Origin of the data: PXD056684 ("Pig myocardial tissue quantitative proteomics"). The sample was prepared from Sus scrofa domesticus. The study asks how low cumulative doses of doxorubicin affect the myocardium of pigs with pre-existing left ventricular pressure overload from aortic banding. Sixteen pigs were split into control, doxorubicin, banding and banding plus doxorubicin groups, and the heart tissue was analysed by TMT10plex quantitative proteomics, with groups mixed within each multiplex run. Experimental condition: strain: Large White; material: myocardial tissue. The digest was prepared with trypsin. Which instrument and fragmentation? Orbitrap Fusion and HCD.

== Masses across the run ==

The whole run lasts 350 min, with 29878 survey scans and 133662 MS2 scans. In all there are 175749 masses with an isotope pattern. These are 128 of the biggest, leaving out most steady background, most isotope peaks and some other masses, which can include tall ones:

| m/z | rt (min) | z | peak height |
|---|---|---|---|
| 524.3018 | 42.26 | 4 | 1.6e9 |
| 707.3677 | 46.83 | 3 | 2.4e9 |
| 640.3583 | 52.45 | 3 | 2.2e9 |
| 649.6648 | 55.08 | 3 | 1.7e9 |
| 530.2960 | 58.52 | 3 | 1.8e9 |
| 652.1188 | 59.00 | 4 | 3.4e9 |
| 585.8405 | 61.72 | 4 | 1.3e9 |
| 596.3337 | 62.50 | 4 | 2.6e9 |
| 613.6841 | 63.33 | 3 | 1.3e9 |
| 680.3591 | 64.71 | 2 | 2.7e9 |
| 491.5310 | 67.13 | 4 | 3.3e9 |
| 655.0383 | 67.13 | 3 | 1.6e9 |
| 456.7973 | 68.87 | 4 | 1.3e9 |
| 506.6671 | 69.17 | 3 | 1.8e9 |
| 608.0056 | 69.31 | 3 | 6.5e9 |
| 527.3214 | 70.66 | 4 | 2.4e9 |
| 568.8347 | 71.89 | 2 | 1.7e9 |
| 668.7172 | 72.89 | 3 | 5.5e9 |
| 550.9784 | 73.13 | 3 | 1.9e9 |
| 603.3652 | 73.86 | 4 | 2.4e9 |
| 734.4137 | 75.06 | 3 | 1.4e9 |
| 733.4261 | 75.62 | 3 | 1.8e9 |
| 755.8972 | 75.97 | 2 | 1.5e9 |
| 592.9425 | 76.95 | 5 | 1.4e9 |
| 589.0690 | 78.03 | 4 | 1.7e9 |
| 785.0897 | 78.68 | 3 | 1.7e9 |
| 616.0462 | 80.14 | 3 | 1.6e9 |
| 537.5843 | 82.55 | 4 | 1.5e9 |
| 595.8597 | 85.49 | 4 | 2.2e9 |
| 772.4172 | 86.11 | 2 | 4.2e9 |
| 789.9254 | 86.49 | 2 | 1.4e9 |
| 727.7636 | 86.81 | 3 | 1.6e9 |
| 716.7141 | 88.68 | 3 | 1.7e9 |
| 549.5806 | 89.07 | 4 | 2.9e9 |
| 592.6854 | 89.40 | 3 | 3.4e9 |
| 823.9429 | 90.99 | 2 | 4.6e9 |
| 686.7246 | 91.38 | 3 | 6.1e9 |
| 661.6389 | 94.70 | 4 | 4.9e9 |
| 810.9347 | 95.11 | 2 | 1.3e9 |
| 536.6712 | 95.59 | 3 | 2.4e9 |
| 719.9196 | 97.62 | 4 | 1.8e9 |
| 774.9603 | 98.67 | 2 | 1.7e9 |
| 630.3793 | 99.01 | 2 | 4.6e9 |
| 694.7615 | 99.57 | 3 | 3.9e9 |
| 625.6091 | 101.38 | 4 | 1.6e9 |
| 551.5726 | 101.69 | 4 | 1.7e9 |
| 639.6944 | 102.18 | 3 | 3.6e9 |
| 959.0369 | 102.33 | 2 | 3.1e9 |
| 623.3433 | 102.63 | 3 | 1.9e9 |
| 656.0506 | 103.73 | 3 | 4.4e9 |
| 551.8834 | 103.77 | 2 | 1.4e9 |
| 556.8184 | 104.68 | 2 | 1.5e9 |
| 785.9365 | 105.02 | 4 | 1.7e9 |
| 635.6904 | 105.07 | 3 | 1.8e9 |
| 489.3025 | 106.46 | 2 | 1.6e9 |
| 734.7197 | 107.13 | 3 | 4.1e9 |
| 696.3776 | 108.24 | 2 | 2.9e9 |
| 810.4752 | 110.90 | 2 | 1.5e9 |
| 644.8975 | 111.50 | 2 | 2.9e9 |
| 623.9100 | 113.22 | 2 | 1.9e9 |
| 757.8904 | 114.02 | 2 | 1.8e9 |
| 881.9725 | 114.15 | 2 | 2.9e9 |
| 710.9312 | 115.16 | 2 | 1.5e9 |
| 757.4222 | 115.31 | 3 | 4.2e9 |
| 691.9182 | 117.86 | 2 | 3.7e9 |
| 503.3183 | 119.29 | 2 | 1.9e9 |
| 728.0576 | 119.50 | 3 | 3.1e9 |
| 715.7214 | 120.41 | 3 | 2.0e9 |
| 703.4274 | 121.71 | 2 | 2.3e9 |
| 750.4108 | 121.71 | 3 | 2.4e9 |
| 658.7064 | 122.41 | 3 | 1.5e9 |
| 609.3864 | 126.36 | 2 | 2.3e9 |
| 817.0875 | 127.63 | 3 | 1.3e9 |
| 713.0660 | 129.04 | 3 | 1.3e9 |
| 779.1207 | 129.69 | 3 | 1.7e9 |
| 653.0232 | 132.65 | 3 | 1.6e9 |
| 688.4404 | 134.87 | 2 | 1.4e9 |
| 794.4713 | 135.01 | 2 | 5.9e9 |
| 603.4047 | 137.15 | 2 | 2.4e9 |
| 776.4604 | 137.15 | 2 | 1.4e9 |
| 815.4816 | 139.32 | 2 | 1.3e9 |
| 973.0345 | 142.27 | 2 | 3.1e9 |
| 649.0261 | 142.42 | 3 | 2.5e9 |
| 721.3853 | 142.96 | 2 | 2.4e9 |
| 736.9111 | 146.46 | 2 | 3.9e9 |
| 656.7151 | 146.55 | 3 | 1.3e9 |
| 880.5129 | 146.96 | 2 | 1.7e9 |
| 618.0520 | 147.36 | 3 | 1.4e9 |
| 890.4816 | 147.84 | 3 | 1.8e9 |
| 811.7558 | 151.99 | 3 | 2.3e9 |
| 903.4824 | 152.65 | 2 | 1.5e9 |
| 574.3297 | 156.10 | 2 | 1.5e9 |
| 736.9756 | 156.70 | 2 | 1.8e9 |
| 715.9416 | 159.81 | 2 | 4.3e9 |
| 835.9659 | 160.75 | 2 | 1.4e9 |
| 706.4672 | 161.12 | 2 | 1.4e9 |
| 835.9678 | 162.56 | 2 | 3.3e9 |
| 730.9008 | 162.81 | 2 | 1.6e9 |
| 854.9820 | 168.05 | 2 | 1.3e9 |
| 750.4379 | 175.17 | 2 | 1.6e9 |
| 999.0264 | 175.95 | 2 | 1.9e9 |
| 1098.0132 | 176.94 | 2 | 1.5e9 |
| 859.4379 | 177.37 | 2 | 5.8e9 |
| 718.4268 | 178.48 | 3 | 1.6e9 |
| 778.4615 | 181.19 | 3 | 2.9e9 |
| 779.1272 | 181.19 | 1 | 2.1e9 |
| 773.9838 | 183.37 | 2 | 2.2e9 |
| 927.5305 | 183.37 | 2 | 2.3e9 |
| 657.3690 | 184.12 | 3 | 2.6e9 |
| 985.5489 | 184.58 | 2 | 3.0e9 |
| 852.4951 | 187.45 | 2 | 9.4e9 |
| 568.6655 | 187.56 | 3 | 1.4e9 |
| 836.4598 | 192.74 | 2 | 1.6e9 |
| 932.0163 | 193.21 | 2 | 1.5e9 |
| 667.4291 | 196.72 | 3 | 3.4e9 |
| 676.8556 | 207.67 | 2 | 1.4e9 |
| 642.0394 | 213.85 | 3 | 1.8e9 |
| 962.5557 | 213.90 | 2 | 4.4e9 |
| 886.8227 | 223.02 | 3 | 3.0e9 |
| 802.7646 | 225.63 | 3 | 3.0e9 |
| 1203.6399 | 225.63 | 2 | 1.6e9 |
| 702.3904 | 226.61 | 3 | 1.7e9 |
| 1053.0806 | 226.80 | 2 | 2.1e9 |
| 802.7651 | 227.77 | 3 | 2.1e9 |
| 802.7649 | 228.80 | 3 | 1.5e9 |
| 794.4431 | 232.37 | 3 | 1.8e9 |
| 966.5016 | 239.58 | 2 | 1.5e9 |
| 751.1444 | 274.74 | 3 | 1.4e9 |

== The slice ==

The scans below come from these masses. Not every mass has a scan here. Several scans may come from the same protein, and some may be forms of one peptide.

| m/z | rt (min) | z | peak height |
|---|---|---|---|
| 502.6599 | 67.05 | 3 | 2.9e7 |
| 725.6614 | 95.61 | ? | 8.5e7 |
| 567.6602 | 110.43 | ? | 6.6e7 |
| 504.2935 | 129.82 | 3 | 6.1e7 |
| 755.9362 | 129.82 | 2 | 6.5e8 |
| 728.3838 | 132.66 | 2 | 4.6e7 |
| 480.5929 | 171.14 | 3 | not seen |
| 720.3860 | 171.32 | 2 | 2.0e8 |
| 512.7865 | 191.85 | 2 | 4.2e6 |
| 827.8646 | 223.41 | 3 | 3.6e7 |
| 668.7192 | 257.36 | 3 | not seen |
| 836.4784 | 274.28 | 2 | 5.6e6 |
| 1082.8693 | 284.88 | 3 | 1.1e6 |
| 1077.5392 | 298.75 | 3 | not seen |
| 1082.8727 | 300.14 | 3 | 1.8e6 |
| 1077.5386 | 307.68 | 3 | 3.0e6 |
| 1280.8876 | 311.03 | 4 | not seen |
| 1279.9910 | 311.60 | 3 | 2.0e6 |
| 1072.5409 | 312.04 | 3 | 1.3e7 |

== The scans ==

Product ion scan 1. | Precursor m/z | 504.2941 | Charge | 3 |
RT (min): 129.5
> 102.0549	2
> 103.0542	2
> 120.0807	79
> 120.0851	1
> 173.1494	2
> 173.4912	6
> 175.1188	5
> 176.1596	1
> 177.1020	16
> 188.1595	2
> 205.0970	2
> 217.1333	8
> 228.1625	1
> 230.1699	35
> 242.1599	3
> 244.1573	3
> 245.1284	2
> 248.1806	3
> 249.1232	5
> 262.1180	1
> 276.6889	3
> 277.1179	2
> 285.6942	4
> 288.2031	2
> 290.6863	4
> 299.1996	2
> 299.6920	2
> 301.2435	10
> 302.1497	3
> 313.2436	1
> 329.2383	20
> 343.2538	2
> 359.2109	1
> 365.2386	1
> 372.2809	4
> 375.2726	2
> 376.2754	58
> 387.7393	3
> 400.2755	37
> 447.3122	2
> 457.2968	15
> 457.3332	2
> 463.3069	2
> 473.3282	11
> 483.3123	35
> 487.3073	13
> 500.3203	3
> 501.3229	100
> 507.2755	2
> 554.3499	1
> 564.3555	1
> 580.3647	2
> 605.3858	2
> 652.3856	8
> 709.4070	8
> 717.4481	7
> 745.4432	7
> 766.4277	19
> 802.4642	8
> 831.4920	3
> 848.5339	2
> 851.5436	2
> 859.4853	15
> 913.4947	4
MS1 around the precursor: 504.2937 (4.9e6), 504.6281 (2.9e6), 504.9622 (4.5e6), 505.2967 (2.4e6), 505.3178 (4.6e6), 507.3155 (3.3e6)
Peak assignments:
102.05	Imm-E
120.08	Imm-F
177.10	internal FG-CO
205.10	internal FG
217.13	internal PF-CO
230.17	cleaved tag
244.16	y2-H2O^2
245.13	internal PF
249.12	internal FE-CO
262.12	internal FGG
277.12	internal FE
301.24	a1
302.15	internal PFG
329.24	b1
372.28	a2
376.28	y1
400.28	b2
473.33	a3
483.31	b3-H2O
487.31	y2-H2O
501.32	b3
580.36	b4-H2O
652.39	y3
709.41	y4
717.45	a5
745.44	b5
766.43	y5
802.46	b6
831.49	a7
859.49	b7
913.49	y6
First choice: [TMT6plex]-VATPFGGFEK[TMT6plex]
Estimated confidence: 0.99
Alternative assignments: none found
Source protein: Myozenin 2 (A0A4X1V397)

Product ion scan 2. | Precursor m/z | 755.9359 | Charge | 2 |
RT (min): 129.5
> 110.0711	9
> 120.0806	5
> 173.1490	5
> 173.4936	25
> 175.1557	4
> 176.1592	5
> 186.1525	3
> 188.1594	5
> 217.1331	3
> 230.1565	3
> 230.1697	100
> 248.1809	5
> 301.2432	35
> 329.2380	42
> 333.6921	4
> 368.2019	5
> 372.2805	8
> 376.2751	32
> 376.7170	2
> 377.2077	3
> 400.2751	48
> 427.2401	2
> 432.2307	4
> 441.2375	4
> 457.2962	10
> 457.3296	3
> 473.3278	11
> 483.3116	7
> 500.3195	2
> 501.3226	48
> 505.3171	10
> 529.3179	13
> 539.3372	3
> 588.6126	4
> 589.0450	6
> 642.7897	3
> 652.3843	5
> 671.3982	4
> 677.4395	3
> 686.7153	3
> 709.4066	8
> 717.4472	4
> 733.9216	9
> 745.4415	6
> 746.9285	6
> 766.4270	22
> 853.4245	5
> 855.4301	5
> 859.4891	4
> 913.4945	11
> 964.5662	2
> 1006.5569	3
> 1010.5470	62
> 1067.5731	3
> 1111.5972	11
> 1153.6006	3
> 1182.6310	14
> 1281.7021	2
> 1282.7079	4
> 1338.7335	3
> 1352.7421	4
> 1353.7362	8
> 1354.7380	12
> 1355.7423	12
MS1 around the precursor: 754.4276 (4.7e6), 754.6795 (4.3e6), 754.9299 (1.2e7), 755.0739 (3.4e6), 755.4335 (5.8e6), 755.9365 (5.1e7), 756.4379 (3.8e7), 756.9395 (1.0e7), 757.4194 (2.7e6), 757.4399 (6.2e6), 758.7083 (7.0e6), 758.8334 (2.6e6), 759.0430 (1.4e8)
Same neutral mass as scan 1, in a different charge state and at about the same time. Shared peaks include that scan's b3, b5, b7, y1, y3, y4, y5 and y6.
Peak assignments:
120.08	Imm-F
230.17	cleaved tag
301.24	a1
329.24	b1
372.28	a2
376.28	y1
400.28	b2
473.33	a3
483.31	b3-H2O
501.32	b3
505.32	y2
652.38	y3
709.41	y4
717.45	a5
745.44	b5
746.93	parent-H2O^2
766.43	y5
859.49	b7
913.49	y6
1006.56	b8
1010.55	y7
1111.60	y8
1182.63	y9
First choice: [TMT6plex]-VATPFGGFEK[TMT6plex]
Estimated confidence: 0.99
Alternative assignments: none found
Source protein: Myozenin 2 (A0A4X1V397)

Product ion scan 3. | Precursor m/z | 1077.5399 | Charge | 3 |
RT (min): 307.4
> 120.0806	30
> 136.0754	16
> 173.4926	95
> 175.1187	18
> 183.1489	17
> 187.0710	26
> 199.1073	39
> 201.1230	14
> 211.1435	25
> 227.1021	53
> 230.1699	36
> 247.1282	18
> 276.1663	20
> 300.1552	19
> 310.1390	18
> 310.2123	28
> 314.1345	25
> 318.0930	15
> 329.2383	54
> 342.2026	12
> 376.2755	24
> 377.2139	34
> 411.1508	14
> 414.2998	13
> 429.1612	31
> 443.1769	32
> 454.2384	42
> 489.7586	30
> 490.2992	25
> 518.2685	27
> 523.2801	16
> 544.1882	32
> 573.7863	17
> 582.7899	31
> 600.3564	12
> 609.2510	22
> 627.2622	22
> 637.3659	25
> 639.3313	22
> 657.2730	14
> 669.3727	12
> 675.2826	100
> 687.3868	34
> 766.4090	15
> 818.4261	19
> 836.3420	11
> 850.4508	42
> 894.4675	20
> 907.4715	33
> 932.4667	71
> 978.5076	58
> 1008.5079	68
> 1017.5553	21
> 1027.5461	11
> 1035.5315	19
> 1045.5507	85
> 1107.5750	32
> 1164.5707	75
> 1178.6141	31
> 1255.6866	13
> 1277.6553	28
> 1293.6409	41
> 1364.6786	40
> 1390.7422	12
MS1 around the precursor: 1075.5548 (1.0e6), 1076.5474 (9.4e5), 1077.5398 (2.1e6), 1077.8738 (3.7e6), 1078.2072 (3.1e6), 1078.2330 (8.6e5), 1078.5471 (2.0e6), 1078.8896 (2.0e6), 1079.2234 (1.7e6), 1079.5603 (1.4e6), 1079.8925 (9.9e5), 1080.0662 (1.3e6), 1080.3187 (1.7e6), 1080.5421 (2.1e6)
Peak assignments:
230.17	cleaved tag
247.13	y2
657.27	y6-H2O
675.28	y6
818.43	b5
932.47	b6
1017.56	a7
1027.55	b7-H2O
1045.55	b7
1255.69	b9
First choice: [TMT6plex]-GW[Oxidation]ISENIPIVITTEPTEDTTIPESDDL
Estimated confidence: 0.35
Alternative assignments: none found
Source protein: Myozenin 2 (A0A4X1V397), if the peptide is right

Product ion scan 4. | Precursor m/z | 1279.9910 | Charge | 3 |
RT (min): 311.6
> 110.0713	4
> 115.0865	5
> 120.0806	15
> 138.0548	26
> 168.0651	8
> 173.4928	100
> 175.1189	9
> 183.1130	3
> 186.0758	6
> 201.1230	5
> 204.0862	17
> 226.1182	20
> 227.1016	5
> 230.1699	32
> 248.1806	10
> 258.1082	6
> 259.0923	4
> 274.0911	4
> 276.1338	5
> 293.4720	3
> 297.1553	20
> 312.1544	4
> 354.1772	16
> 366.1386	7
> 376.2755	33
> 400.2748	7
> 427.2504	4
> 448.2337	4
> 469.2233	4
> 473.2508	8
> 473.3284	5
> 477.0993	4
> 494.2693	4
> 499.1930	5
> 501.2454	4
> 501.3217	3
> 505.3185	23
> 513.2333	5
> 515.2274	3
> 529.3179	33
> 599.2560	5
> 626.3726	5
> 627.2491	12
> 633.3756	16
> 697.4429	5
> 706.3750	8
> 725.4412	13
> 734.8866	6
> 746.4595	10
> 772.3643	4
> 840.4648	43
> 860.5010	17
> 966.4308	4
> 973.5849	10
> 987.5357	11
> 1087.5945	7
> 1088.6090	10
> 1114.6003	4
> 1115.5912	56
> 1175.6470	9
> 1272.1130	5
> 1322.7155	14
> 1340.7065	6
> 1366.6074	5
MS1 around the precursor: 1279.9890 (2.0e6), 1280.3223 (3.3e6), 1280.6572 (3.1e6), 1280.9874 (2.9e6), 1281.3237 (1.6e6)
Peak assignments:
120.08	Imm-F
183.11	internal TV-H2O
201.12	internal TV
226.12	internal QP
227.10	internal EP
230.17	cleaved tag
258.11	internal QE
276.13	internal FQ
297.16	internal PQA
312.15	internal PVD
354.18	internal QPQ
376.28	y1
400.27	b2
501.25	internal FQPQ
501.32	a3
505.32	y2
529.32	b3
626.37	b4
633.38	y3
697.44	a5
725.44	b5
746.46	y4
840.46	b6
860.50	y5
973.58	y6
987.54	b7
1087.59	a8
1088.61	y7
1115.59	b8
1175.65	y8
1322.72	y9
1340.71	b10
First choice: [TMT6plex]-GLEPVDFQPQAGFAAEGVESGTVFSDINLQEK[TMT6plex]
Estimated confidence: 0.99
Alternative assignments: none found
Source protein: CXXC motif containing zinc binding protein (A0A480U678)

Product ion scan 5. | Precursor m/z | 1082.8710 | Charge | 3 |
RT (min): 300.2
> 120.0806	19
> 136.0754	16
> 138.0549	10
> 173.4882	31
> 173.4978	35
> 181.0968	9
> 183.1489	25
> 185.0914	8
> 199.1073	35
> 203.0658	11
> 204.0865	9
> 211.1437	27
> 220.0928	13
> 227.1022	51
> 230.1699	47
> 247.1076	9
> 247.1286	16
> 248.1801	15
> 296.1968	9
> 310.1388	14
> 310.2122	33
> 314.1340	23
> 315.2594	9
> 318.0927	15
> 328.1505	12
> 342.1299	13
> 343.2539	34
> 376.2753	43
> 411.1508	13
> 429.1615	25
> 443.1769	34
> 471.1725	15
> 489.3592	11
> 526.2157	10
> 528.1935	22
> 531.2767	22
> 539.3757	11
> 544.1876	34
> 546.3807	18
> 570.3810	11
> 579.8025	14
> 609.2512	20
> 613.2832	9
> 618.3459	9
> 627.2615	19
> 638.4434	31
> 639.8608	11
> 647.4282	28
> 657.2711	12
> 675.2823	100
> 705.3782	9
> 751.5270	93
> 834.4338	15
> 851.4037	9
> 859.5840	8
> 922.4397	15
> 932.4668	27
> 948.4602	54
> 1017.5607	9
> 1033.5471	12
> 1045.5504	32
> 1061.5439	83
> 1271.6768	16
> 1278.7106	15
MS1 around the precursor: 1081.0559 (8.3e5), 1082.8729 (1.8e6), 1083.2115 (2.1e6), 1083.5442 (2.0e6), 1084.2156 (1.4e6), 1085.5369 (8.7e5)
Peak assignments:
230.17	cleaved tag
247.13	y2
310.14	internal TEP-H2O
310.21	internal PIV
314.13	internal PES
318.09	internal SDD
328.15	internal TEP
429.16	internal PESD
443.18	internal PTED
544.19	internal PESDD
618.35	b3
657.27	y6-H2O
675.28	y6
705.38	b4
948.46	b6
1033.55	a7
1061.54	b7
1271.68	b9
First choice: [TMT6plex]-GW[Dioxidation]ISENIPIVITTEPTEDTTIPESDDL
Estimated confidence: 0.40
Alternative assignments: none found
Source protein: Myozenin 2 (A0A4X1V397), if the peptide is right

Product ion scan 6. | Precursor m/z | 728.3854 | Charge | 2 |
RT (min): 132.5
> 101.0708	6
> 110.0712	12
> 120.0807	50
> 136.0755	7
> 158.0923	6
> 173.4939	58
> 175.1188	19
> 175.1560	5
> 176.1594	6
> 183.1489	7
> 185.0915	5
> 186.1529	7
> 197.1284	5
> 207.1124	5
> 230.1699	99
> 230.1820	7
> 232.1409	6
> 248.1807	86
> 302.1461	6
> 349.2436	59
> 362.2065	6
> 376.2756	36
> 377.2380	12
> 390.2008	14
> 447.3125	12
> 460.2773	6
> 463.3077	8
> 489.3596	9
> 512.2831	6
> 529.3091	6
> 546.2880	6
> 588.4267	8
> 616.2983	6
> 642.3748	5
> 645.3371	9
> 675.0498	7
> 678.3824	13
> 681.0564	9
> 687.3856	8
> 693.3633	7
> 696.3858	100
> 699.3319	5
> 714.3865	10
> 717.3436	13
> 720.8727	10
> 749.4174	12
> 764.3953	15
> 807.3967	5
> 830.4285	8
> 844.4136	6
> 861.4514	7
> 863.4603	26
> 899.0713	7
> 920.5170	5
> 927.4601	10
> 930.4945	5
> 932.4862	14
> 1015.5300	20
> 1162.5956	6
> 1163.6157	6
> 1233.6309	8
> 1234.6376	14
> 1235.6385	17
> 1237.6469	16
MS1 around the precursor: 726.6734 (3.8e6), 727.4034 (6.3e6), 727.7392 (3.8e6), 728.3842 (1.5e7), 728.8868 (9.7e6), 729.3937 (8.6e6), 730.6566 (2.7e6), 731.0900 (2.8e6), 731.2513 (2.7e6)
Peak assignments:
120.08	Imm-F
158.09	y1-NH3
175.12	y1
230.17	cleaved tag
232.14	y2
302.15	y3-NH3
349.24	a1
377.24	b1
460.28	b2-CH4SO
512.28	y5-NH3
529.31	y5
678.38	b4-CH4SO
696.39	y7-H2O
714.39	y7
749.42	b5-CH4SO
861.45	y8
863.46	b6-CH4SO
927.46	b6
932.49	y9
1015.53	y10-CH4SO
First choice: [TMT6plex]-FM[Oxidation]AFANPLSGR
Estimated confidence: 0.99
Alternative assignments: none found
Source protein: Myozenin 2 (A0A4X1V397)

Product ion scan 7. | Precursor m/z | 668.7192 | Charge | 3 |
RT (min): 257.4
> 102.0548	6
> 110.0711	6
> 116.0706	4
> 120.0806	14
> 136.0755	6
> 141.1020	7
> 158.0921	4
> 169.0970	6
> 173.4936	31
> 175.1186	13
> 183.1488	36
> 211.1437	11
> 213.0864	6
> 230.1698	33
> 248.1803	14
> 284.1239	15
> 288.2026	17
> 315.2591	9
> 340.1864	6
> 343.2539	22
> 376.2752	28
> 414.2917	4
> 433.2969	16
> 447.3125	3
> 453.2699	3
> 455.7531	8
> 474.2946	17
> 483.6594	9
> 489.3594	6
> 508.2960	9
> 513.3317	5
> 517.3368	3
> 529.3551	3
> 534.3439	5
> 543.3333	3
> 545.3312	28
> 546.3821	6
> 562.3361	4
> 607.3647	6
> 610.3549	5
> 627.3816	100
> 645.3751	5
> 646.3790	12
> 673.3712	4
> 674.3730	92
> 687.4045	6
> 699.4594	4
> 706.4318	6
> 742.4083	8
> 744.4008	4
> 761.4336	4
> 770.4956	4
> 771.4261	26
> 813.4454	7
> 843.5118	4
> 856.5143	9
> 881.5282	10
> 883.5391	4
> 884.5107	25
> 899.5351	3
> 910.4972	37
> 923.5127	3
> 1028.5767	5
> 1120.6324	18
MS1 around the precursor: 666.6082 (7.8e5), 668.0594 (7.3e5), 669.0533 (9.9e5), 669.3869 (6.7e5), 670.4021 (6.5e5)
Peak assignments:
102.05	Imm-E
141.10	internal PA-CO
158.09	y1-NH3
169.10	internal PA
175.12	y1
183.15	internal PI-CO
211.14	internal PI
213.09	internal DP
230.17	cleaved tag
284.12	internal PAD
288.20	y2
315.26	a1
340.19	internal EPI
343.25	b1
453.27	internal PLEL
455.75	y8^2
474.29	b2
517.34	a3
545.33	b3
610.35	y5-NH3
627.38	y5
646.38	a4
674.37	b4
742.41	y6
771.43	b5
813.45	y7
856.51	a6
884.51	b6
910.50	y8
1120.63	y10
First choice: [TMT6plex]-IMAEPIPLPADPLELR
Estimated confidence: 0.99
Alternative assignments: none found
Source protein: SURF1-like protein (A0A480JM48)

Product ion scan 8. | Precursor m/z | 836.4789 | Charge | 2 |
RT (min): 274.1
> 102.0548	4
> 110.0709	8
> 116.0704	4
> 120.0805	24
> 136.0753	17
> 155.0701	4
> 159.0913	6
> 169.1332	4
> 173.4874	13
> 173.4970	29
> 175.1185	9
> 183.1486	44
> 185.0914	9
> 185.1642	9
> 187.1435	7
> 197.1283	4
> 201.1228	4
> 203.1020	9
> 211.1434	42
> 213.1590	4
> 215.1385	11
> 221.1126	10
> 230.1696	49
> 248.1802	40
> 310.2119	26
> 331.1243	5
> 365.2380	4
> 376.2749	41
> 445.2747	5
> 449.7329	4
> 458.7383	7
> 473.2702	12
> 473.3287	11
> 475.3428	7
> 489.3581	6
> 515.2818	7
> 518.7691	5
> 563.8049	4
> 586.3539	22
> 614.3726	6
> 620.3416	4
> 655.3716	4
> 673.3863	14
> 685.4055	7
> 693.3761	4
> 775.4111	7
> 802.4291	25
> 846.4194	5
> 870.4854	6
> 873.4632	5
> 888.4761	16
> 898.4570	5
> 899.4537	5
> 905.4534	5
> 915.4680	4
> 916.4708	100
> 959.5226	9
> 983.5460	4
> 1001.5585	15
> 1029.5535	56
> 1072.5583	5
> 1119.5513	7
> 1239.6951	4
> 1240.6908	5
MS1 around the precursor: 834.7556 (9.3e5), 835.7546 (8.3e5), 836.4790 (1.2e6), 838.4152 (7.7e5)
Peak assignments:
102.05	y1-H2O
159.09	Imm-W
203.10	y2-H2O
221.11	y2
230.17	cleaved tag
310.21	internal PIV
331.12	internal SEN
445.27	a2
473.27	b2
586.35	b3
655.37	b4-H2O
673.39	b4
802.43	b5
888.48	a6
898.46	b6-H2O
899.45	b6-H2O M+1
916.47	b6
1001.56	a7
1029.55	b7
1239.70	b9
1240.69	b9 M+1
First choice: [TMT6plex]-GWISENIPIVITT
Estimated confidence: 0.99
Alternative assignments: none found
Source protein: Myozenin 2 (A0A4X1V397)

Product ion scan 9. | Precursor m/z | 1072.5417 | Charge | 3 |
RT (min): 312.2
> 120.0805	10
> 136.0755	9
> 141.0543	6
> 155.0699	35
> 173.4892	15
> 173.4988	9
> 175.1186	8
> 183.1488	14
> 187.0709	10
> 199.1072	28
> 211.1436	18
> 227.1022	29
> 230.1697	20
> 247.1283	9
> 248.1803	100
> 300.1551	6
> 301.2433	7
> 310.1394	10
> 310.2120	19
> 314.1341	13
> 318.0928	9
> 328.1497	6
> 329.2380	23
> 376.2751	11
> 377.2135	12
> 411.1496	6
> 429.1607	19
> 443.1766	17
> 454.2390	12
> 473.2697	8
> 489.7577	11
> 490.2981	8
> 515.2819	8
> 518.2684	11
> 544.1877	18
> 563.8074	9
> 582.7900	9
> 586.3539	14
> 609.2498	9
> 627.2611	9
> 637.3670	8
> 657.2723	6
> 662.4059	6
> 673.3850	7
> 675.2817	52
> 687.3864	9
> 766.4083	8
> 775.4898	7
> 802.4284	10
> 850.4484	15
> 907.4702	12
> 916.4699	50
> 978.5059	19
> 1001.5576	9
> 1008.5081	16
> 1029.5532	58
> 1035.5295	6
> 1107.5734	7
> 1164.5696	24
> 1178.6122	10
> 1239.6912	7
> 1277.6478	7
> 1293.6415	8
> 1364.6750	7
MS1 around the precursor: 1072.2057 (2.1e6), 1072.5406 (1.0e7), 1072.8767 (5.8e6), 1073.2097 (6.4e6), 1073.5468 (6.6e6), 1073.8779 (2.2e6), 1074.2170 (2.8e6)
Peak assignments:
230.17	cleaved tag
247.13	y2
310.14	internal TEP-H2O
310.21	internal PIV
314.13	internal PES
318.09	internal SDD
328.15	internal TEP
429.16	internal PESD
443.18	internal PTED
473.27	b2
544.19	internal PESDD
586.35	b3
657.27	y6-H2O
673.39	b4
675.28	y6
802.43	b5
916.47	b6
1001.56	a7
1029.55	b7
1239.69	b9
First choice: [TMT6plex]-GWISENIPIVITTEPTEDTTIPESDDL at M+1
Estimated confidence: 0.90
Alternative assignments: none found
Source protein: Myozenin 2 (A0A4X1V397)

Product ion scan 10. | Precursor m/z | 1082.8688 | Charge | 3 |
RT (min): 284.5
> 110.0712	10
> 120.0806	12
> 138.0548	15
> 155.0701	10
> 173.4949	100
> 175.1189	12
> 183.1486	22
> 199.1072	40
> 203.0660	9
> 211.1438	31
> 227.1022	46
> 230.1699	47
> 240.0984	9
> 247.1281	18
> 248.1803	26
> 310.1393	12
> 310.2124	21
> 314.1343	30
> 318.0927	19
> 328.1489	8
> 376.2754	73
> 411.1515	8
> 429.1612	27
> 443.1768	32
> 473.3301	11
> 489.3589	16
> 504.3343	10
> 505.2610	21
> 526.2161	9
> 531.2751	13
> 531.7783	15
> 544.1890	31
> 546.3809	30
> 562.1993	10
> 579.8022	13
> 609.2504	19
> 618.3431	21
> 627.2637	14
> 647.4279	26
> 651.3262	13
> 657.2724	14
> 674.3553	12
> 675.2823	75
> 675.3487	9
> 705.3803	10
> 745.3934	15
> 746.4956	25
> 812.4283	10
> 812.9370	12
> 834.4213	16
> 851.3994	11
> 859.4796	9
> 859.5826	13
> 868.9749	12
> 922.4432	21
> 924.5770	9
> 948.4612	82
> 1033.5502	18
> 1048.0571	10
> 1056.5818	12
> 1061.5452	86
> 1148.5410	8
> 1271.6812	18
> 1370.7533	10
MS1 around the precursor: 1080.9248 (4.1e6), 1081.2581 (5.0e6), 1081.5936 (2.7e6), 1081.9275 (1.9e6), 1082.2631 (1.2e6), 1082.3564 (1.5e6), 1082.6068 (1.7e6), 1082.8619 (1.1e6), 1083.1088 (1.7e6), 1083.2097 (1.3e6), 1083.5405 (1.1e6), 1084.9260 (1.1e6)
Peak assignments:
230.17	cleaved tag
247.13	y2
310.14	internal TEP-H2O
310.21	internal PIV
314.13	internal PES
318.09	internal SDD
328.15	internal TEP
429.16	internal PESD
443.18	internal PTED
505.26	b2
544.19	internal PESDD
618.34	b3
657.27	y6-H2O
675.28	y6
705.38	b4
834.42	b5
948.46	b6
1033.55	a7
1061.55	b7
1271.68	b9
1370.75	b10
First choice: [TMT6plex]-GW[Dioxidation]ISENIPIVITTEPTEDTTIPESDDL
Estimated confidence: 0.40
Alternative assignments: none found
Source protein: Myozenin 2 (A0A4X1V397), if the peptide is right

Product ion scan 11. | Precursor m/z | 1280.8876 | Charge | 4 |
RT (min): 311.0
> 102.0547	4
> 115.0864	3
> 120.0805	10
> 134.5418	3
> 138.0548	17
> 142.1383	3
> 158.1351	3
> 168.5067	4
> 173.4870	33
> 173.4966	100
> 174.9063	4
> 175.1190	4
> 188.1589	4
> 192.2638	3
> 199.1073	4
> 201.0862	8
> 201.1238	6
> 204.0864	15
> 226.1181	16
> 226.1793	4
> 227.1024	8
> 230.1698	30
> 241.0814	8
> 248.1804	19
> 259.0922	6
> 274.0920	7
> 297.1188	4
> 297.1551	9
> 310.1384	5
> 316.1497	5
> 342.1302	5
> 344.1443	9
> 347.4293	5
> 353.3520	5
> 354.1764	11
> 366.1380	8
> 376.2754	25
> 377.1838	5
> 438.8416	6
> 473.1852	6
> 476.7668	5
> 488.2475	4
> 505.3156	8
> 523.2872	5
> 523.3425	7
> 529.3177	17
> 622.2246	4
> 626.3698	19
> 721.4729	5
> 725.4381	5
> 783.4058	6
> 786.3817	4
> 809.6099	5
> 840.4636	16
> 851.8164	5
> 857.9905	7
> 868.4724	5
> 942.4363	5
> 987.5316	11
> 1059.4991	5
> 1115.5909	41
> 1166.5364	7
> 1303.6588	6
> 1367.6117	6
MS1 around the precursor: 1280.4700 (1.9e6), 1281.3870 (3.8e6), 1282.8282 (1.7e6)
Peak assignments:
102.05	Imm-E
120.08	Imm-F
230.17	cleaved tag
297.16	internal PQA
316.15	internal VES
354.18	internal QPQ
376.28	y1
505.32	y2
529.32	b3
626.37	b4
725.44	b5
783.41	y4
840.46	b6
987.53	b7
1115.59	b8
First choice: [TMT6plex]-GLEPVDFQPQAGFAAEGVESGTVFSDINLQEK[TMT6plex]DWTDYDEK[TMT6plex] at M+1
Estimated confidence: 0.55
Alternative assignments: none found
Source protein: CXXC motif containing zinc binding protein (A0A480U678), if the peptide is right

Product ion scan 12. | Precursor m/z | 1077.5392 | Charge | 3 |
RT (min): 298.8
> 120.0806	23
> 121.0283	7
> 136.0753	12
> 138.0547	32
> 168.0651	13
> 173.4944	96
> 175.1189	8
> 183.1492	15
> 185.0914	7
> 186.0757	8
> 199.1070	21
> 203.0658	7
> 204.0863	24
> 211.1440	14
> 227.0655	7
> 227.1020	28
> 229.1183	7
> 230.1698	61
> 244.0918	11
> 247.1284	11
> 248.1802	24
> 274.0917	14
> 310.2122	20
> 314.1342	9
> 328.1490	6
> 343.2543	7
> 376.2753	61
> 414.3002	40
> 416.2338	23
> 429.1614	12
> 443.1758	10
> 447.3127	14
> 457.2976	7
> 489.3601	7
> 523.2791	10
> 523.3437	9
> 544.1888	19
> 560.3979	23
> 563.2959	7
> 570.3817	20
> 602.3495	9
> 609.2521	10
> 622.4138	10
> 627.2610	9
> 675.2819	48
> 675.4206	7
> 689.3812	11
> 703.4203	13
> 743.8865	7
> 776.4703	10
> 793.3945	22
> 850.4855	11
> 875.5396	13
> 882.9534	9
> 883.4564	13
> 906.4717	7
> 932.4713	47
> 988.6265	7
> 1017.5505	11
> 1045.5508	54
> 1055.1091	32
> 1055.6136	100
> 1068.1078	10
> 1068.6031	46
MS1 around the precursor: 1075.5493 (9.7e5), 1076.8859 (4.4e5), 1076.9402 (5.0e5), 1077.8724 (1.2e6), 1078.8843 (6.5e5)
Peak assignments:
229.12	y2-H2O
230.17	cleaved tag
247.13	y2
602.35	b3
675.28	y6
689.38	b4
932.47	b6
1017.55	a7
1045.55	b7
First choice: [TMT6plex]-GW[Oxidation]ISENIPIVITTEPTEDTTIPESDDL
Estimated confidence: 0.40
Alternative assignments: none found
Source protein: Myozenin 2 (A0A4X1V397), if the peptide is right

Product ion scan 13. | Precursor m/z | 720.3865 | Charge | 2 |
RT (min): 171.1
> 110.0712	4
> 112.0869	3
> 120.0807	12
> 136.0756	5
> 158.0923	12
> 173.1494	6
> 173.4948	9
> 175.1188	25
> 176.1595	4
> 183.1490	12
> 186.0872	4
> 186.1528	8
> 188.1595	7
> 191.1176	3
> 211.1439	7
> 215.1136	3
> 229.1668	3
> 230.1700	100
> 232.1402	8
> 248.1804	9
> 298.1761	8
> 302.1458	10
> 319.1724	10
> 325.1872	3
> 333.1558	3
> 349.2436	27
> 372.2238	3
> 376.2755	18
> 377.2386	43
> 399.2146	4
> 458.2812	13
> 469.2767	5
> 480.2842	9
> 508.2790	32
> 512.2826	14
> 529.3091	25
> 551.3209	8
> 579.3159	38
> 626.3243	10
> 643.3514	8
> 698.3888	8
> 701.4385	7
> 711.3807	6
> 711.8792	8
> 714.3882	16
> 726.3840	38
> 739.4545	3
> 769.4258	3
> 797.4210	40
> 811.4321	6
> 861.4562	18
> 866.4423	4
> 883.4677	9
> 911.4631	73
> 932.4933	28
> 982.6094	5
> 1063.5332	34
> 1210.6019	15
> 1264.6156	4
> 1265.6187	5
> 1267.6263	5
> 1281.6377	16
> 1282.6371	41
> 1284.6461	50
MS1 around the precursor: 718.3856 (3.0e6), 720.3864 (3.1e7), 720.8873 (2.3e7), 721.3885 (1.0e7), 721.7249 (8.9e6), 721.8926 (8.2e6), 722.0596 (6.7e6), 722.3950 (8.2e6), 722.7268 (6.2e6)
Relative to scan 6, this peptide measures about 16.00 Da lighter. Shared peaks include scan 6's b1, y1, y2, y5, y7, y8 and y9. Shifted by that mass: scan 6's b6 to 911.46.
Peak assignments:
112.09	Imm-R-NH3
120.08	Imm-F
158.09	y1-NH3
175.12	y1
183.15	internal PL-CO
186.09	internal AN
211.14	internal PL
215.11	y2-NH3
230.17	cleaved tag
232.14	y2
298.18	internal PLS
302.15	y3-NH3
319.17	y3
325.19	internal NPL
333.16	internal FAN
349.24	a1
377.24	b1
480.28	a2
508.28	b2
512.28	y5-NH3
529.31	y5
551.32	a3
579.32	b3
626.32	y6-NH3
643.35	y6
698.39	a4
711.38	parent-H2O^2
711.88	parent-NH3^2
714.39	y7
726.38	b4
769.43	a5
797.42	b5
861.46	y8
883.47	a6
911.46	b6
932.49	y9
1063.53	y10
First choice: [TMT6plex]-FMAFANPLSGR
Estimated confidence: 0.99
Alternative assignments: none found
Source protein: Myozenin 2 (A0A4X1V397)

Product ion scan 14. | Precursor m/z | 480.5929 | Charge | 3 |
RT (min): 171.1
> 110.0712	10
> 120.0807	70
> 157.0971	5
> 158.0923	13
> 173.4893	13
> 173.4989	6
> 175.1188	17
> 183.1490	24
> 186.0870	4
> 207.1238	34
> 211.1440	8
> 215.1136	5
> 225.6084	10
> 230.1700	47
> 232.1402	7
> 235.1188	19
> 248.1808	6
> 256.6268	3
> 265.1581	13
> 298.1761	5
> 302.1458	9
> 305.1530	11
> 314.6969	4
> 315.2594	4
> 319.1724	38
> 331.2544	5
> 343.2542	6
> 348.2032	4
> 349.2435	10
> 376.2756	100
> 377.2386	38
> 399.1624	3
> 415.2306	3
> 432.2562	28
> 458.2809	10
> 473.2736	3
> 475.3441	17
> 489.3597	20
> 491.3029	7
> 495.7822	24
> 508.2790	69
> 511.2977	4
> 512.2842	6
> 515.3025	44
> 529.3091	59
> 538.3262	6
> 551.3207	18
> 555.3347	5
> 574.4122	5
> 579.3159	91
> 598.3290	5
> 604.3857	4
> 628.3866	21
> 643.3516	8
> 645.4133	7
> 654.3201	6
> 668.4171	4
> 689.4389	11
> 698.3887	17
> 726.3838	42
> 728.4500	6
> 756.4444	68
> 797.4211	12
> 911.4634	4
Same neutral mass as scan 13, at another charge and at about the same time. Recurring here: scan 13's b4, b5, b6, y1, y2, y3, y5 and y6.
Peak assignments:
120.08	Imm-F
158.09	y1-NH3
175.12	y1
183.15	internal PL-CO
186.09	internal AN
211.14	internal PL
215.11	y2-NH3
230.17	cleaved tag
232.14	y2
265.16	y5^2
298.18	internal PLS
302.15	y3-NH3
319.17	y3
349.24	a1
377.24	b1
415.23	y4-NH3
432.26	y4
508.28	b2
511.30	y5-H2O
512.28	y5-NH3
529.31	y5
551.32	a3
579.32	b3
643.35	y6
698.39	a4
726.38	b4
797.42	b5
911.46	b6
First choice: [TMT6plex]-FMAFANPLSGR
Estimated confidence: 0.99
Alternative assignments: none found
Source protein: Myozenin 2 (A0A4X1V397)

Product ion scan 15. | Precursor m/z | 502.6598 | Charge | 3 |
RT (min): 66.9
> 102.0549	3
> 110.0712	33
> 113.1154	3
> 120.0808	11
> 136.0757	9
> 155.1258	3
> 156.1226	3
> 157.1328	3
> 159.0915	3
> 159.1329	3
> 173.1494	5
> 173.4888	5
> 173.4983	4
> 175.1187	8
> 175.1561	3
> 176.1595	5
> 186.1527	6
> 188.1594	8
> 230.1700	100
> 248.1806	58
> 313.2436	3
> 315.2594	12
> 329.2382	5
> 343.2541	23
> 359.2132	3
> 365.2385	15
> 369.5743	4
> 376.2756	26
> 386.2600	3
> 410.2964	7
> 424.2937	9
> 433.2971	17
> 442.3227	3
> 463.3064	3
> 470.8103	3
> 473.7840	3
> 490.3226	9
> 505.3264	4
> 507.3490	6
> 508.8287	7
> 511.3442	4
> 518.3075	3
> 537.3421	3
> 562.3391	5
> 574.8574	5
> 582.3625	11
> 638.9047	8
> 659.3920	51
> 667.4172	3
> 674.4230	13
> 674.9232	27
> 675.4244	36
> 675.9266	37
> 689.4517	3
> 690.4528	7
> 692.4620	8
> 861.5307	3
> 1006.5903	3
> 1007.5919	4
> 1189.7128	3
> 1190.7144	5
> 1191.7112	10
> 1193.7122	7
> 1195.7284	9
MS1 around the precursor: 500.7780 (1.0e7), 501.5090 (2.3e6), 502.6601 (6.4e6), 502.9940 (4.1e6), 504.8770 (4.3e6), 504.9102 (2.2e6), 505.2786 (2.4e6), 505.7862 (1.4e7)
Peak assignments:
102.05	Imm-E
120.08	Imm-F
230.17	cleaved tag
315.26	a1
343.25	b1
376.28	y1
424.29	b3^2
433.30	y2
490.32	b2
508.83	y5^2
537.34	b5^2
562.34	y3
582.36	y6^2
659.39	y4
First choice: [TMT6plex]-LFK[TMT6plex]PEGK[TMT6plex]
Estimated confidence: 0.99
Alternative assignments: none found
Source protein: Myozenin 2 (A0A4X1V397)

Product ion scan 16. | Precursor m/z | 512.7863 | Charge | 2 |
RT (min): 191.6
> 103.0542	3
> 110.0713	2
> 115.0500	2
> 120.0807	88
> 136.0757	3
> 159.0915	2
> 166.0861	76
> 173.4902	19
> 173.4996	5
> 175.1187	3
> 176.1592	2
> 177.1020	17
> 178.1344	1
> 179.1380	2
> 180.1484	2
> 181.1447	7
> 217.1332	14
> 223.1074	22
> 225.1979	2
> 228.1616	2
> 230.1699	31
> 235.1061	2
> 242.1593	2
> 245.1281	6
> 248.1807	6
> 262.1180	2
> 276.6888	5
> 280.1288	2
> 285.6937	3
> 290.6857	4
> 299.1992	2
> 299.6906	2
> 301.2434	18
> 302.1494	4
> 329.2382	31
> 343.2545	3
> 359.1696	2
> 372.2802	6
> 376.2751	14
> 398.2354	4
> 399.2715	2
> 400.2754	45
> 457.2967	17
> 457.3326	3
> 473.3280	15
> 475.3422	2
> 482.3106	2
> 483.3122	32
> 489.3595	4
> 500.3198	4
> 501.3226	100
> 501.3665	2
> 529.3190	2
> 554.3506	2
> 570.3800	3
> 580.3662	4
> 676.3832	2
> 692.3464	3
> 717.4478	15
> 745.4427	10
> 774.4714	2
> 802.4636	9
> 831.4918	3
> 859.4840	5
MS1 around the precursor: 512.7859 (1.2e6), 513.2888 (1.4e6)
Against scan 2, this peptide measures about 486.30 Da lighter. The peaks in common include that scan's b1, b2, b3, b5 and b7. Shifted by that mass: scan 2's y3 to 166.09 (y1 here), y4 to 223.11 (y2 here), y5 to 280.13 (y3 here).
Peak assignments:
115.05	internal GG
120.08	Imm-F
166.09	y1
217.13	internal PF-CO
223.11	y2
230.17	cleaved tag
245.13	internal PF
262.12	y3-H2O
280.13	y3
301.24	a1
302.15	internal PFG
329.24	b1
359.17	internal PFGG
372.28	a2
400.28	b2
473.33	a3
483.31	b3-H2O
501.32	b3
580.37	b4-H2O
717.45	a5
745.44	b5
774.47	a6
802.46	b6
831.49	a7
859.48	b7
First choice: [TMT6plex]-VATPFGGF
Estimated confidence: 0.98
Alternative assignments: none found
Source protein: Myozenin 2 (A0A4X1V397)

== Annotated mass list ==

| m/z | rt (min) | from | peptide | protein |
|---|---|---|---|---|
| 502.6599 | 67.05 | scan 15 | [TMT6plex]-LFK[TMT6plex]PEGK[TMT6plex] | Myozenin 2 (A0A4X1V397) |
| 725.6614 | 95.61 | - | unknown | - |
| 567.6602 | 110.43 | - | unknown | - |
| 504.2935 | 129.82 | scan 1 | [TMT6plex]-VATPFGGFEK[TMT6plex] | Myozenin 2 (A0A4X1V397) |
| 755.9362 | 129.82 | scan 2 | [TMT6plex]-VATPFGGFEK[TMT6plex] | Myozenin 2 (A0A4X1V397) |
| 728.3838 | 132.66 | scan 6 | [TMT6plex]-FM[Oxidation]AFANPLSGR | Myozenin 2 (A0A4X1V397) |
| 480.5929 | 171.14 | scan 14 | [TMT6plex]-FMAFANPLSGR | Myozenin 2 (A0A4X1V397) |
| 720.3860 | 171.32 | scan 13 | [TMT6plex]-FMAFANPLSGR | Myozenin 2 (A0A4X1V397) |
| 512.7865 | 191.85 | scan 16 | [TMT6plex]-VATPFGGF | Myozenin 2 (A0A4X1V397) |
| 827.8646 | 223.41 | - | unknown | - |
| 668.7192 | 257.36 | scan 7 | [TMT6plex]-IMAEPIPLPADPLELR | SURF1-like protein (A0A480JM48) |
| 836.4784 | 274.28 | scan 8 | [TMT6plex]-GWISENIPIVITT | Myozenin 2 (A0A4X1V397) |
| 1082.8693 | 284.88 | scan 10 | [TMT6plex]-GW[Dioxidation]ISENIPIVITTEPTEDTTIPESDDL (only a guess) | Myozenin 2 (A0A4X1V397), if the peptide is right |
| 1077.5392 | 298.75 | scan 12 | [TMT6plex]-GW[Oxidation]ISENIPIVITTEPTEDTTIPESDDL (only a guess) | Myozenin 2 (A0A4X1V397), if the peptide is right |
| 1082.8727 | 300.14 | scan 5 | [TMT6plex]-GW[Dioxidation]ISENIPIVITTEPTEDTTIPESDDL (only a guess) | Myozenin 2 (A0A4X1V397), if the peptide is right |
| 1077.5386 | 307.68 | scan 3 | [TMT6plex]-GW[Oxidation]ISENIPIVITTEPTEDTTIPESDDL (only a guess) | Myozenin 2 (A0A4X1V397), if the peptide is right |
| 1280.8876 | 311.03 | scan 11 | [TMT6plex]-GLEPVDFQPQAGFAAEGVESGTVFSDINLQEK[TMT6plex]DWTDYDEK[TMT6plex] at M+1 (uncertain) | CXXC motif containing zinc binding protein (A0A480U678), if the peptide is right |
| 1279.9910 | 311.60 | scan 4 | [TMT6plex]-GLEPVDFQPQAGFAAEGVESGTVFSDINLQEK[TMT6plex] | CXXC motif containing zinc binding protein (A0A480U678) |
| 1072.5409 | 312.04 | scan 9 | [TMT6plex]-GWISENIPIVITTEPTEDTTIPESDDL at M+1 | Myozenin 2 (A0A4X1V397) |

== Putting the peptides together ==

- Scans 1, 2, 6, 8, 9, 13, 14, 15 and 16: 6 peptides of Myozenin 2 (A0A4X1V397). These scans cover residues 181-187, 199-208, 230-240 and 249-275 of its 275 residues. Scans 3, 5, 10 and 12 may belong here too.